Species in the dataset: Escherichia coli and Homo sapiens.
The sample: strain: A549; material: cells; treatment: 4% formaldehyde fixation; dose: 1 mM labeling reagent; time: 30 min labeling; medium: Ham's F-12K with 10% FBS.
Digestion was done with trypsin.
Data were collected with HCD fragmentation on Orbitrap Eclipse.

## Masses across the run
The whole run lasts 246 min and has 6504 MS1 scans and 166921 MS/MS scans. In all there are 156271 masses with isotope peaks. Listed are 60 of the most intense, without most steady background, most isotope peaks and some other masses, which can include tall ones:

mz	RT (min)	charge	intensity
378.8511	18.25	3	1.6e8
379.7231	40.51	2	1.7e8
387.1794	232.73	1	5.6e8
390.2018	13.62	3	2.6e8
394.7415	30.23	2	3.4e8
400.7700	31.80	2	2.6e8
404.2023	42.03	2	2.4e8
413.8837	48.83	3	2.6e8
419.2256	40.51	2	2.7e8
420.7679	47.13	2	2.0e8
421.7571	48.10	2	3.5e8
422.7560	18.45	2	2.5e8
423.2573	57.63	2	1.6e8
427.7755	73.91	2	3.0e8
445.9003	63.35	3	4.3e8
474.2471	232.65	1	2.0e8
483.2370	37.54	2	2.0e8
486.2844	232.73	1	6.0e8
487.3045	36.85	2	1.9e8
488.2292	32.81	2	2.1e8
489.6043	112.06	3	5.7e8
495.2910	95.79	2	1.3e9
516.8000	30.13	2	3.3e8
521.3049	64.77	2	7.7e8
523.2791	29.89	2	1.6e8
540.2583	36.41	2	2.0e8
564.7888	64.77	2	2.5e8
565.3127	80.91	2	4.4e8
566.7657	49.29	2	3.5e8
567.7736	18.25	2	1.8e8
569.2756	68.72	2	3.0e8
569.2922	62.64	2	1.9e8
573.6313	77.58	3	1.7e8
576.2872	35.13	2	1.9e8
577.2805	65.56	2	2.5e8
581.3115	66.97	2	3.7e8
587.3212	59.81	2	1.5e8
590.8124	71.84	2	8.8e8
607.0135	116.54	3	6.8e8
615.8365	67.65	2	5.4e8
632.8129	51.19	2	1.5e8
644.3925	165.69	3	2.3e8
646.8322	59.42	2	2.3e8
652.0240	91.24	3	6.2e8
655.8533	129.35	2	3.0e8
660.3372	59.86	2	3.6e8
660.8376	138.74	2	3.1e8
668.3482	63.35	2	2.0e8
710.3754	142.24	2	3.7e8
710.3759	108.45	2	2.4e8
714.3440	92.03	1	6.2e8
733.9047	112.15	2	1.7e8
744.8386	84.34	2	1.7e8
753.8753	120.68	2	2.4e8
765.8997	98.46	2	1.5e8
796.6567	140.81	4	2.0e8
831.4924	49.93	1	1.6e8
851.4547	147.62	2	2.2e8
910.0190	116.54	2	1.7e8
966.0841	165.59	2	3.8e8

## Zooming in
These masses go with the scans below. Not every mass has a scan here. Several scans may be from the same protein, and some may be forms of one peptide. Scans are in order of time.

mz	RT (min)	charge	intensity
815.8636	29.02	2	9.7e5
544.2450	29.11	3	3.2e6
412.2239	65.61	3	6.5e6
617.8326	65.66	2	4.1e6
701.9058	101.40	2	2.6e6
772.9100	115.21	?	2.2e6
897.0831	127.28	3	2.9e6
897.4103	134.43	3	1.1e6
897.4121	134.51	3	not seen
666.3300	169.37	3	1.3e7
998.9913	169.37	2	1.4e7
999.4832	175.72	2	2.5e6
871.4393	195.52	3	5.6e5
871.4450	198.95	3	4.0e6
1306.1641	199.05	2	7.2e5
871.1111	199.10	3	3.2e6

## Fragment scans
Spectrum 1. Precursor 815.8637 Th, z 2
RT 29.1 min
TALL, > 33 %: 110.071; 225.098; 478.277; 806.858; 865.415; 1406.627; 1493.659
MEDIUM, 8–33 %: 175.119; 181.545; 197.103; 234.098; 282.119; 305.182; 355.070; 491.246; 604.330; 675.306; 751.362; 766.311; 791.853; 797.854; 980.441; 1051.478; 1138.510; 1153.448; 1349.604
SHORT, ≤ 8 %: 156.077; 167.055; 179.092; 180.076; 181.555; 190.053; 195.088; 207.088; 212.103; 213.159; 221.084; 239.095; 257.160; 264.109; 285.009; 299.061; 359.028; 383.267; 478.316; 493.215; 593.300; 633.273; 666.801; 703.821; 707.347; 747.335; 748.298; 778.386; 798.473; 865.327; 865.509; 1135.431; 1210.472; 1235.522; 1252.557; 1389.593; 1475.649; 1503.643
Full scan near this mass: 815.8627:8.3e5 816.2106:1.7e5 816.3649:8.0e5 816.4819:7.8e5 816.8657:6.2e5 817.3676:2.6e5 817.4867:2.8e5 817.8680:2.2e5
Identified fragments:
- 110.07: imm(H)
- 175.12: y1
- 197.10: a2
- 207.09: b2-H2O
- 212.10: internal PN
- 225.10: b2
- 257.16: y2-NH3
- 264.11: b3-H2O
- 282.12: b3
- 478.28: y4
- 493.22: b5
- 593.30: y5
- 633.27: b7-H2O
- 675.31: y13++
- 703.82: y14++
- 707.35: y6
- 747.34: y15++
- 748.30: b8-H2O
- 766.31: b8
- 778.39: y7
- 806.86: precursor-H2O++
- 865.42: y8
- 980.44: y9
- 1051.48: y10
- 1135.43: b12-H2O
- 1138.51: y11
- 1153.45: b12
- 1210.47: b13
- 1235.52: y12-NH3
- 1252.56: y12
- 1349.60: y13
- 1389.59: y14-NH3
- 1406.63: y14
- 1475.65: y15-H2O
- 1493.66: y15
Peptide call: HSGPNSADSANDGFVR
Est. probability: 0.99
Other candidates: none
Source protein: Heterogeneous nuclear ribonucleoprotein F (HNRNPF, P52597)

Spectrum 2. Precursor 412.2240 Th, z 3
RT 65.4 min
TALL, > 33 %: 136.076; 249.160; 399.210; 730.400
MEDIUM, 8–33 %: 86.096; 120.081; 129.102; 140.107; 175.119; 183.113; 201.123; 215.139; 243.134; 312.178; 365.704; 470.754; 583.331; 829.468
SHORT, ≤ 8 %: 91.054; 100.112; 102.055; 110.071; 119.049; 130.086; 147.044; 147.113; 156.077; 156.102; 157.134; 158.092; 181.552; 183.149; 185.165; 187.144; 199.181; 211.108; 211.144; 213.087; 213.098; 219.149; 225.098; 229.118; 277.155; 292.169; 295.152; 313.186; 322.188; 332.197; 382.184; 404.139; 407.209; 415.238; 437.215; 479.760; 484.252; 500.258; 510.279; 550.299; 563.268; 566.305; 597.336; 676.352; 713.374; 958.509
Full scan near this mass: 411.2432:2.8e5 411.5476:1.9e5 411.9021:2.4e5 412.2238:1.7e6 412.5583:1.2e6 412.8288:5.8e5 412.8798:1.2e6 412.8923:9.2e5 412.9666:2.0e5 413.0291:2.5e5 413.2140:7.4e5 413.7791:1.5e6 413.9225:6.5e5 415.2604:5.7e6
Identified fragments:
- 86.10: imm(L/I)
- 102.06: imm(E)
- 110.07: imm(H)
- 120.08: imm(F)
- 136.08: imm(Y)
- 158.09: y1-NH3
- 175.12: y1
- 201.12: internal EV-CO
- 211.11: internal EV-H2O
- 215.14: internal IE-CO
- 225.10: internal SH
- 229.12: internal EV
- 243.13: internal IE
- 249.16: a2
- 277.16: b2
- 292.17: y4++
- 295.15: y2-NH3
- 312.18: y2
- 332.20: internal FK(prop)
- 365.70: y5++
- 382.18: y3-NH3
- 399.21: y3
- 415.24: y6++
- 470.75: y7-H2O++
- 479.76: y7++
- 566.31: y4-NH3
- 583.33: y4
- 713.37: y5-NH3
- 730.40: y5
- 829.47: y6
- 958.51: y7
Peptide call: YIEVFK(prop)SHR
Est. probability: 0.90
Other candidates: none
Source protein: Heterogeneous nuclear ribonucleoprotein F (HNRNPF, P52597)

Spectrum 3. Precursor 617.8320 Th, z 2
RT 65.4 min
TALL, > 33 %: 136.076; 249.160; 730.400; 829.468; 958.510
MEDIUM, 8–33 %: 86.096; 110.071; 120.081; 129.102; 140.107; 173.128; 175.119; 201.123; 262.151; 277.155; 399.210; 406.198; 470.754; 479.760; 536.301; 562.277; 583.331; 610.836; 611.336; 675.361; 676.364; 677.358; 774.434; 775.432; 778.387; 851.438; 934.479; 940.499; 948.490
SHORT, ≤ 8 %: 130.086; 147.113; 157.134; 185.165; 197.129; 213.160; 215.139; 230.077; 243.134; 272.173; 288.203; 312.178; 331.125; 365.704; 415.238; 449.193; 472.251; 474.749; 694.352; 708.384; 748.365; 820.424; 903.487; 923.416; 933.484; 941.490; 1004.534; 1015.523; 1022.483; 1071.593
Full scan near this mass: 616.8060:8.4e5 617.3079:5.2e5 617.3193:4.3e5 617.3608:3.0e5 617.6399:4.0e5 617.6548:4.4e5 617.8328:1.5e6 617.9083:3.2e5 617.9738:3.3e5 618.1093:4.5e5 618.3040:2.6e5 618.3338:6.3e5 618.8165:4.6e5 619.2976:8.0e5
Same neutral mass as scan 2, at another charge and at about the same time. The peaks in common include scan 2's y3, y4, y5, y5++, y6, y6++, y7 and y7++.
Identified fragments:
- 86.10: imm(L/I)
- 110.07: imm(H)
- 120.08: imm(F)
- 136.08: imm(Y)
- 175.12: y1
- 215.14: internal IE-CO
- 243.13: internal IE
- 249.16: a2
- 277.16: b2
- 312.18: y2
- 365.70: y5++
- 399.21: y3
- 406.20: b3
- 415.24: y6++
- 470.75: y7-H2O++
- 479.76: y7++
- 536.30: y8++
- 583.33: y4
- 730.40: y5
- 829.47: y6
- 940.50: y7-H2O
- 941.49: y7-NH3
- 958.51: y7
- 1071.59: y8
Peptide call: YIEVFK(prop)SHR
Est. probability: 0.90
Other candidates: none
Source protein: Heterogeneous nuclear ribonucleoprotein F (HNRNPF, P52597)

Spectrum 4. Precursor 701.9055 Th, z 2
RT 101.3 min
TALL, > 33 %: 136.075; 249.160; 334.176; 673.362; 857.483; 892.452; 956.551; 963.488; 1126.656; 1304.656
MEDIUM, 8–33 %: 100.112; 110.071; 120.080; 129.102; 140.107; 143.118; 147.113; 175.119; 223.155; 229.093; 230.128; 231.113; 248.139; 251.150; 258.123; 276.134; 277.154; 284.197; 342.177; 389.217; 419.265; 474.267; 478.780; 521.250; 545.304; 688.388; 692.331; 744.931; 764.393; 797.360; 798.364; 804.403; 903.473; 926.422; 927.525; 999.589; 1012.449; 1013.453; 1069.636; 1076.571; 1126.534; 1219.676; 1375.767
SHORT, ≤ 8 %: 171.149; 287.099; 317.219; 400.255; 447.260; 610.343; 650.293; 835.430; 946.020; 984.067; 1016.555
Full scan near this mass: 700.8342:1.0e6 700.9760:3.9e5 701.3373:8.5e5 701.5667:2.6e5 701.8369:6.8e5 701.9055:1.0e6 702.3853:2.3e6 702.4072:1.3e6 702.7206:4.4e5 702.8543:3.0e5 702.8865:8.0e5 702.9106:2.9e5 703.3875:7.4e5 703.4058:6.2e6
Identified fragments:
- 136.08: imm(Y)
- 175.12: y1
- 249.16: a2
- 277.15: b2
- 284.20: internal VK(prop)
- 334.18: b3
- 419.27: a4
- 447.26: b4
- 474.27: y4
- 478.78: y8++
- 545.30: y5
- 673.36: y6
- 857.48: y7
- 956.55: y8
- 1069.64: y9
- 1126.66: y10
Peptide call: YIGIVK(prop)QAGLER
Est. probability: 0.90
Other candidates: none
Source protein: Heterogeneous nuclear ribonucleoprotein F (HNRNPF, P52597)

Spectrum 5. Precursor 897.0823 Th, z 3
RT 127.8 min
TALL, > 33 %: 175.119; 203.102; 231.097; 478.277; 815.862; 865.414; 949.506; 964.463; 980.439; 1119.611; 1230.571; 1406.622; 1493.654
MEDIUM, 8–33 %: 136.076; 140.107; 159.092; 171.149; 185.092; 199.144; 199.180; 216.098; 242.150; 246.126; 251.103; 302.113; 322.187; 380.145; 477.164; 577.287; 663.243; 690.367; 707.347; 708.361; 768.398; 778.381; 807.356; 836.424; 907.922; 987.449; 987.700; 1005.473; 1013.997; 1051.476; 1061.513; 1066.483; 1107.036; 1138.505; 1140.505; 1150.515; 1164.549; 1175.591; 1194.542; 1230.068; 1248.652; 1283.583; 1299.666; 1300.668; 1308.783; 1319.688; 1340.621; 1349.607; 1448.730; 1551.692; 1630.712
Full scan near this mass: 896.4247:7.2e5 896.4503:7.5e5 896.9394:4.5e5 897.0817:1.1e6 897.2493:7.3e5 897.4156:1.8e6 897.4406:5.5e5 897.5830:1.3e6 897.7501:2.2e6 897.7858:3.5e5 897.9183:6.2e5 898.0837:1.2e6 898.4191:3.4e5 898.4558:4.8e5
Against scan 1, the neutral mass is about 1058.51 Da heavier. Shared peaks include that scan's y7, y8, y9, y10, y11, y13, y14 and y15. Shifted by that mass: scan 1's b3 to 1340.62 (b11 here).
Identified fragments:
- 159.09: imm(W)
- 175.12: y1
- 203.10: a2
- 231.10: b2
- 302.11: internal DW
- 322.19: internal K(prop)H
- 477.16: b4
- 478.28: y4
- 663.24: b5
- 707.35: y6
- 778.38: y7
- 807.36: y16-NH3++
- 815.86: y16++
- 865.41: y8
- 907.92: y17++
- 964.46: y18++
- 980.44: y9
- 1005.47: y19-NH3++
- 1014.00: y19++
- 1051.48: y10
- 1107.04: y20++
- 1138.51: y11
- 1164.55: y21++
- 1230.07: y22++
- 1230.57: y22++ isotope
- 1340.62: b11
- 1349.61: y13
- 1406.62: y14
- 1493.65: y15
- 1630.71: y16
Peptide call: TEMDWVLK(prop)HSGPNSADSANDGFVR
Est. probability: 0.90
Other candidates: none
Source protein: Heterogeneous nuclear ribonucleoprotein F (HNRNPF, P52597)

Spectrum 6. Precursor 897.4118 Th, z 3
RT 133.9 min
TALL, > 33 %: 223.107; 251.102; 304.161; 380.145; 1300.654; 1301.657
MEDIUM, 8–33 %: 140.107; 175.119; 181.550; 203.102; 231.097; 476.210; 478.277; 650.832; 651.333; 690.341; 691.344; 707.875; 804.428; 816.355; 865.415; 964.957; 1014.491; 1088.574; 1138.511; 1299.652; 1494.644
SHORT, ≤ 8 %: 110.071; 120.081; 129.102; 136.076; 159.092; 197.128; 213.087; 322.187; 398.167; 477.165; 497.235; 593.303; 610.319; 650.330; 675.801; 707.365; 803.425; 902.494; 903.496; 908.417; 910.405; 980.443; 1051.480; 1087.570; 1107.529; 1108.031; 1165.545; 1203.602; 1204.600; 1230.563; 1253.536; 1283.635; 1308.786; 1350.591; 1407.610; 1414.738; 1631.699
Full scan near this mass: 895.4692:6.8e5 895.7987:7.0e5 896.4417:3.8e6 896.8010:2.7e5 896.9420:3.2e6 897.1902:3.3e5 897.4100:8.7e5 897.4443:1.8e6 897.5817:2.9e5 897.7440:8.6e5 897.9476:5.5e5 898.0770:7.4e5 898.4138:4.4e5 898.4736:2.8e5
Compared with scan 5, this peptide measures about 0.99 Da heavier. The peaks in common include scan 5's b2, b4, y1, y4, y8, y9, y10 and y11. Shifted by that mass, divided by the ion's charge: scan 5's y17++ to 908.42, y18++ to 964.96, y19++ to 1014.49, y20++ to 1107.53, y22++ to 1230.56.
Identified fragments:
- 110.07: imm(H)
- 120.08: imm(F)
- 159.09: imm(W)
- 175.12: y1
- 203.10: a2
- 213.09: b2-H2O
- 231.10: b2
- 477.17: b4
- 478.28: y4
- 593.30: y5
- 865.42: y8
- 908.42: y17++
- 964.96: y18++
- 980.44: y9
- 1014.49: y19++
- 1051.48: y10
- 1107.53: y20++
- 1108.03: y20++ isotope
- 1138.51: y11
- 1230.56: y22++
Peptide call: TEMDWVLK(cam)HSGPNSADSANDGFVR
Est. probability: 0.55
Other candidates: TEMDWVLKH(cam)SGPNSADSANDGFVR, 0.15
The fragments leave the site open.
Source protein: Heterogeneous nuclear ribonucleoprotein F (HNRNPF, P52597), if the peptide is right

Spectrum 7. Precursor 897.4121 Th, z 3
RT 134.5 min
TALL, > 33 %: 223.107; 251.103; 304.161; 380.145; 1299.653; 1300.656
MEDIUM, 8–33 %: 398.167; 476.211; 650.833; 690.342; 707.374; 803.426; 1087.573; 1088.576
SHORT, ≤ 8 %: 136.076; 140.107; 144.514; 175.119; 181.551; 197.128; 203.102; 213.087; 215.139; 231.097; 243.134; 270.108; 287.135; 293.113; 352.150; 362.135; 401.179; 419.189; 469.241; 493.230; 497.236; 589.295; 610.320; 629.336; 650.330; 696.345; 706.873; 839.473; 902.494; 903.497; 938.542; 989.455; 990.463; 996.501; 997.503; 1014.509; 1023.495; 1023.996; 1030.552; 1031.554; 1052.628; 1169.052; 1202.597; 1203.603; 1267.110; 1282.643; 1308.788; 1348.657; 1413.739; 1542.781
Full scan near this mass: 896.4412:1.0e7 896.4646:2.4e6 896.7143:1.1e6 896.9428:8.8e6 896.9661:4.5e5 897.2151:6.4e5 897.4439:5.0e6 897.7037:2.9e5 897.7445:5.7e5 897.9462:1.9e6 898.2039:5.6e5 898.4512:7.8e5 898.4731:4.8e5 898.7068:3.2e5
Identified fragments: none made
Peptide call: no reliable match

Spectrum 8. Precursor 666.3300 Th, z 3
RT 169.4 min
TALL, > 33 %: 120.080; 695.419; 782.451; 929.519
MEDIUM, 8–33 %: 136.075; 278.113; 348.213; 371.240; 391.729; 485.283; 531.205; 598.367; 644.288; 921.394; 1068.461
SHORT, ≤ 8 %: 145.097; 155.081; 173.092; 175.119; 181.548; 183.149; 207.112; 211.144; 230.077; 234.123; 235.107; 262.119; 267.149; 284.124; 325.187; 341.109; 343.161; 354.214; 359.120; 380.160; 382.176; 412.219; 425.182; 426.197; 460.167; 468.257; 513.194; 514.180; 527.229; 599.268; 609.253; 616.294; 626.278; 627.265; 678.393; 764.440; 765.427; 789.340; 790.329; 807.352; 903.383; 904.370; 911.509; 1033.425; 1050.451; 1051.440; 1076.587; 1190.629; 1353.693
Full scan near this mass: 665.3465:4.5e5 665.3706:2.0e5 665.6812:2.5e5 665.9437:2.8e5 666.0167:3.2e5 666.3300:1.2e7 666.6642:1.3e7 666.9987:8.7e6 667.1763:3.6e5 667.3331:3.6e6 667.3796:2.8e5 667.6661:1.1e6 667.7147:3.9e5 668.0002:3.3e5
Identified fragments:
- 120.08: imm(F)
- 136.08: imm(Y)
- 145.10: a2
- 155.08: b2-H2O
- 173.09: b2
- 175.12: y1
- 183.15: internal PL-CO
- 207.11: internal FS-CO
- 211.14: internal PL
- 230.08: internal ND
- 234.12: internal NF-CO
- 235.11: internal FS
- 262.12: internal NF
- 278.11: internal YN
- 284.12: b3-H2O
- 325.19: internal PLN
- 341.11: internal END-H2O
- 343.16: internal NDI
- 348.21: y6++
- 354.21: y3-NH3
- 359.12: internal END
- 371.24: y3
- 382.18: internal FFS
- 391.73: y7++
- 412.22: internal SPLN
- 425.18: internal YNF
- 460.17: internal TEND
- 468.26: y4-NH3
- 485.28: y4
- 513.19: b5-H2O
- 514.18: b5-NH3
- 531.21: b5
- 598.37: y5
- 616.29: a6
- 626.28: b6-H2O
- 627.27: b6-NH3
- 644.29: b6
- 678.39: y6-NH3
- 695.42: y6
- 764.44: y7-H2O
- 765.43: y7-NH3
- 782.45: y7
- 789.34: b7-H2O
- 790.33: b7-NH3
- 807.35: b7
- 903.38: b8-H2O
- 904.37: b8-NH3
- 911.51: y8-H2O
- 921.39: b8
- 929.52: y8
- 1050.45: b9-H2O
- 1051.44: b9-NH3
- 1068.46: b9
- 1076.59: y9
- 1190.63: y10
- 1353.69: y11
Peptide call: ATENDIYNFFSPLNPVR
Est. probability: 0.99
Other candidates: none
Source protein: Heterogeneous nuclear ribonucleoprotein F (HNRNPF, P52597) (or a close relative)

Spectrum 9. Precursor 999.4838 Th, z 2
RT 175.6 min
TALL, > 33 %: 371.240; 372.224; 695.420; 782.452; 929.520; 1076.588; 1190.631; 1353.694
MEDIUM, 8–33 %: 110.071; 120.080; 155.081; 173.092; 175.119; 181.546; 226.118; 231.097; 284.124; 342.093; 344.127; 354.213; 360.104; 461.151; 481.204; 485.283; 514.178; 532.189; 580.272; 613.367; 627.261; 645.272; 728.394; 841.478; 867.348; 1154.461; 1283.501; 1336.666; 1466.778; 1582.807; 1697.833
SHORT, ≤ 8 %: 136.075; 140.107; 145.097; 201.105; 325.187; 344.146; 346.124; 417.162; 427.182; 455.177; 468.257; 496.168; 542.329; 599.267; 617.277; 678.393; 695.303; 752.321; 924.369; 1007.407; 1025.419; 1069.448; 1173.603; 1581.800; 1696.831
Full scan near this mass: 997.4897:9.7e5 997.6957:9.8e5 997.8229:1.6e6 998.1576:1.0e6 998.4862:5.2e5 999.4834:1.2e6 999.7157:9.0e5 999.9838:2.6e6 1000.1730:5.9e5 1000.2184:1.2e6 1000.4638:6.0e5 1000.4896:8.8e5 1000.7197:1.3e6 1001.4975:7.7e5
Against scan 8, this peptide measures about 0.98 Da heavier. Shared peaks include scan 8's y3, y4, y6, y7, y8, y9, y10 and y11. Moved by the same mass: that scan's b5 to 532.19, b6 to 645.27, b9 to 1069.45.
Identified fragments:
- 120.08: imm(F)
- 136.08: imm(Y)
- 145.10: a2
- 155.08: b2-H2O
- 173.09: b2
- 175.12: y1
- 231.10: internal TE
- 284.12: b3-H2O
- 325.19: internal PLN
- 342.09: internal EN(deam)D-H2O
- 344.15: internal N(deam)DI
- 346.12: internal TEN(deam)
- 354.21: y3-NH3
- 360.10: internal EN(deam)D
- 371.24: y3
- 417.16: b4
- 461.15: internal TEN(deam)D
- 468.26: y4-NH3
- 485.28: y4
- 514.18: b5-H2O
- 532.19: b5
- 617.28: a6
- 627.26: b6-H2O
- 645.27: b6
- 678.39: y6-NH3
- 695.42: y6
- 782.45: y7
- 929.52: y8
- 1069.45: b9
- 1076.59: y9
- 1173.60: y10-NH3
- 1190.63: y10
- 1336.67: y11-NH3
- 1353.69: y11
- 1466.78: y12
- 1581.80: y13
- 1582.81: y13 isotope
- 1696.83: y14
- 1697.83: y14 isotope
Peptide call: ATEN(deam)DIYNFFSPLNPVR
Est. probability: 0.99
Other candidates: none
Source protein: Heterogeneous nuclear ribonucleoprotein F (HNRNPF, P52597) (or a close relative)

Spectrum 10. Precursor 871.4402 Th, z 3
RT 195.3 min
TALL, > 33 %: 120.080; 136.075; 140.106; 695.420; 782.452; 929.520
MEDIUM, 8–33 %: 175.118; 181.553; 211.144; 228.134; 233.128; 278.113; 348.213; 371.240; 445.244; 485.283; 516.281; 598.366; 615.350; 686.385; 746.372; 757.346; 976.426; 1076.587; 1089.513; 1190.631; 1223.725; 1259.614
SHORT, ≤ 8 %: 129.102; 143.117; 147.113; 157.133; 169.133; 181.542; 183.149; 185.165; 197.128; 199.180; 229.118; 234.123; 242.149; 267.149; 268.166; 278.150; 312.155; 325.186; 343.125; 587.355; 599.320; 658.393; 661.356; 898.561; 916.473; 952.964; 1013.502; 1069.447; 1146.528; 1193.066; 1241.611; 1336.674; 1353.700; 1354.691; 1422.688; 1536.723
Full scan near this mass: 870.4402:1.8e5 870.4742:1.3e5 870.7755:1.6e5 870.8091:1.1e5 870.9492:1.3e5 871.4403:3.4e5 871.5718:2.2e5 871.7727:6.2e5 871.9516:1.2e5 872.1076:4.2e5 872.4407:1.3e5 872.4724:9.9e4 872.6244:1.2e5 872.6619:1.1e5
Identified fragments:
- 120.08: imm(F)
- 136.08: imm(Y)
- 143.12: a2
- 169.13: internal PV-CO
- 175.12: y1
- 183.15: internal LP-CO
- 197.13: internal PV
- 211.14: internal LP
- 228.13: internal LN
- 229.12: internal DI
- 268.17: b3
- 278.11: internal YN
- 325.19: internal PLN
- 348.21: y6++
- 371.24: y3
- 445.24: internal FSPL
- 485.28: y4
- 598.37: y5
- 599.32: b5-NH3
- 695.42: y6
- 782.45: y7
- 929.52: y8
- 1013.50: b9-H2O
- 1076.59: y9
- 1190.63: y10
- 1241.61: b11-H2O
- 1336.67: y11-NH3
- 1353.70: y11
- 1422.69: b12
- 1536.72: b13
Peptide call: GLPYK(cam)ATENDIYNFFSPLNPVR
Est. probability: 0.35
Other candidates: (cam)-GLPYKATENDIYNFFSPLNPVR, 0.35
The fragments leave the site open.
Source protein: Heterogeneous nuclear ribonucleoprotein F (HNRNPF, P52597), if the peptide is right

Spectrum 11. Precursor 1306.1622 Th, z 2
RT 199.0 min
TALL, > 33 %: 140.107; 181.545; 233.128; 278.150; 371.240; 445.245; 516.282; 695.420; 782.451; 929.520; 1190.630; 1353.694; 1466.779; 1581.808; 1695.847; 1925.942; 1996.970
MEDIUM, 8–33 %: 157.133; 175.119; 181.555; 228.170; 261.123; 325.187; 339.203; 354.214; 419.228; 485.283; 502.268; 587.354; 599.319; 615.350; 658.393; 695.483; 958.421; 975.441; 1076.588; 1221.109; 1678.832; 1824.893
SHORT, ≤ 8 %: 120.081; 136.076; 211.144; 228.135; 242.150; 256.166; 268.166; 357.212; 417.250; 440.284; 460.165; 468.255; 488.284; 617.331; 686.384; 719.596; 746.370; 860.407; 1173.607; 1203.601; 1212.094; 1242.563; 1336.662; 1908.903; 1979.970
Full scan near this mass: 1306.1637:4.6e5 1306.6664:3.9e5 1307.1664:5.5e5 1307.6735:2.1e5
Against scan 8, this peptide measures about 614.34 Da heavier. Shared peaks include scan 8's y3, y4, y6, y7, y8, y9, y10 and y11.
Identified fragments:
- 120.08: imm(F)
- 136.08: imm(Y)
- 175.12: y1
- 211.14: internal LP
- 228.14: internal LN
- 228.17: internal K(prop)A-CO
- 233.13: internal PY-CO
- 256.17: internal K(prop)A
- 261.12: internal PY
- 268.17: b3
- 325.19: internal PLN
- 339.20: internal K(prop)AT-H2O
- 354.21: y3-NH3
- 357.21: internal K(prop)AT
- 371.24: y3
- 419.23: internal YK(prop)A
- 445.25: internal PYK(prop)
- 460.17: internal TEND
- 468.26: y4-NH3
- 485.28: y4
- 516.28: internal PYK(prop)A
- 587.35: a5
- 615.35: b5
- 617.33: internal PYK(prop)AT
- 658.39: a6
- 686.38: b6
- 695.42: y6
- 746.37: internal PYK(prop)ATE
- 782.45: y7
- 929.52: y8
- 1076.59: y9
- 1173.61: y10-NH3
- 1190.63: y10
- 1212.09: y20-H2O++
- 1221.11: y20++
- 1336.66: y11-NH3
- 1353.69: y11
- 1466.78: y12
- 1581.81: y13
- 1678.83: y14-NH3
- 1695.85: y14
- 1824.89: y15
- 1908.90: y16-NH3
- 1925.94: y16
- 1996.97: y17
Peptide call: GLPYK(prop)ATENDIYNFFSPLNPVR
Est. probability: 0.90
Other candidates: none
Source protein: Heterogeneous nuclear ribonucleoprotein F (HNRNPF, P52597)

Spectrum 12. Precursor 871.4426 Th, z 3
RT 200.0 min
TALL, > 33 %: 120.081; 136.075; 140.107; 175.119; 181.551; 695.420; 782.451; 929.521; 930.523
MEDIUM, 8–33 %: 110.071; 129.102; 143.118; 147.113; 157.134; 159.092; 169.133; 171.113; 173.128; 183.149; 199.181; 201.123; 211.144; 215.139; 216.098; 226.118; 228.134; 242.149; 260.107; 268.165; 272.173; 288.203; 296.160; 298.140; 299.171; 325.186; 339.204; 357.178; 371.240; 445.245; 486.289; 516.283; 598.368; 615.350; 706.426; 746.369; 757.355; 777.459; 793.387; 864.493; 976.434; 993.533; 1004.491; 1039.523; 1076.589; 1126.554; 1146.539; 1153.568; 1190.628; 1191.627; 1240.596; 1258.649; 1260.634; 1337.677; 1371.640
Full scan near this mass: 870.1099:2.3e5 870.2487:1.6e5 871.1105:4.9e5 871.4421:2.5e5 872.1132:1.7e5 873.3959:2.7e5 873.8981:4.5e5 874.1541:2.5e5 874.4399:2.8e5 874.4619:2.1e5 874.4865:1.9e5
Against scan 11, the neutral mass is about 1.00 Da heavier. Shared peaks include scan 11's b3, y1, y3, y6, y7, y8, y9 and y10.
Identified fragments:
- 120.08: imm(F)
- 136.08: imm(Y)
- 143.12: a2
- 171.11: b2
- 175.12: y1
- 268.17: b3
- 325.19: internal PLN
- 371.24: y3
- 445.25: internal FSPL
- 598.37: y5
- 695.42: y6
- 782.45: y7
- 929.52: y8
- 930.52: y8 isotope
- 1076.59: y9
- 1146.54: b10
- 1190.63: y10
- 1191.63: y10 isotope
Peptide call: GLPYK(cam)ATENDIYNFFSPLNPVR
Est. probability: 0.55
Other candidates: GLPYKATEND(cam)IYNFFSPLNPVR, 0.10; (cam)-GLPYKATENDIYNFFSPLNPVR, 0.05
The fragments leave the site open.
Source protein: Heterogeneous nuclear ribonucleoprotein F (HNRNPF, P52597), if the peptide is right

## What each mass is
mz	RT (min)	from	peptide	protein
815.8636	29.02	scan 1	HSGPNSADSANDGFVR	HNRNPF
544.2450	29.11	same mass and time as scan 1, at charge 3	HSGPNSADSANDGFVR	HNRNPF
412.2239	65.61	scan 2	YIEVFK(prop)SHR	HNRNPF
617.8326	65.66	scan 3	YIEVFK(prop)SHR	HNRNPF
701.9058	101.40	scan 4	YIGIVK(prop)QAGLER	HNRNPF
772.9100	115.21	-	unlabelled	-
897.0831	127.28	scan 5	TEMDWVLK(prop)HSGPNSADSANDGFVR	HNRNPF
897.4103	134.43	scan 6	TEMDWVLK(cam)HSGPNSADSANDGFVR (uncertain)	HNRNPF, if the peptide is right
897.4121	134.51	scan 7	unlabelled	-
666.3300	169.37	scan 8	ATENDIYNFFSPLNPVR	HNRNPF (or a close relative)
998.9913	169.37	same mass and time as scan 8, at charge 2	ATENDIYNFFSPLNPVR	HNRNPF (or a close relative)
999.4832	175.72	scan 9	ATEN(deam)DIYNFFSPLNPVR	HNRNPF (or a close relative)
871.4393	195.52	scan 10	GLPYK(cam)ATENDIYNFFSPLNPVR (only a guess)	HNRNPF, if the peptide is right
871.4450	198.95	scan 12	GLPYK(cam)ATENDIYNFFSPLNPVR (uncertain)	HNRNPF, if the peptide is right
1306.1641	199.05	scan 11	GLPYK(prop)ATENDIYNFFSPLNPVR	HNRNPF
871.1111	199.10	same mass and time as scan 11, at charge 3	GLPYK(prop)ATENDIYNFFSPLNPVR	HNRNPF

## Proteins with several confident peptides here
- Scans 1, 2, 3, 4, 5, 8, 9 and 11: 6 peptides of Heterogeneous nuclear ribonucleoprotein F (HNRNPF, P52597). These scans cover residues 82-114, 219-230 and 295-316 of its 415 residues. 1 of the peptides could also come from a close relative. Scans 6, 10 and 12 may belong here too.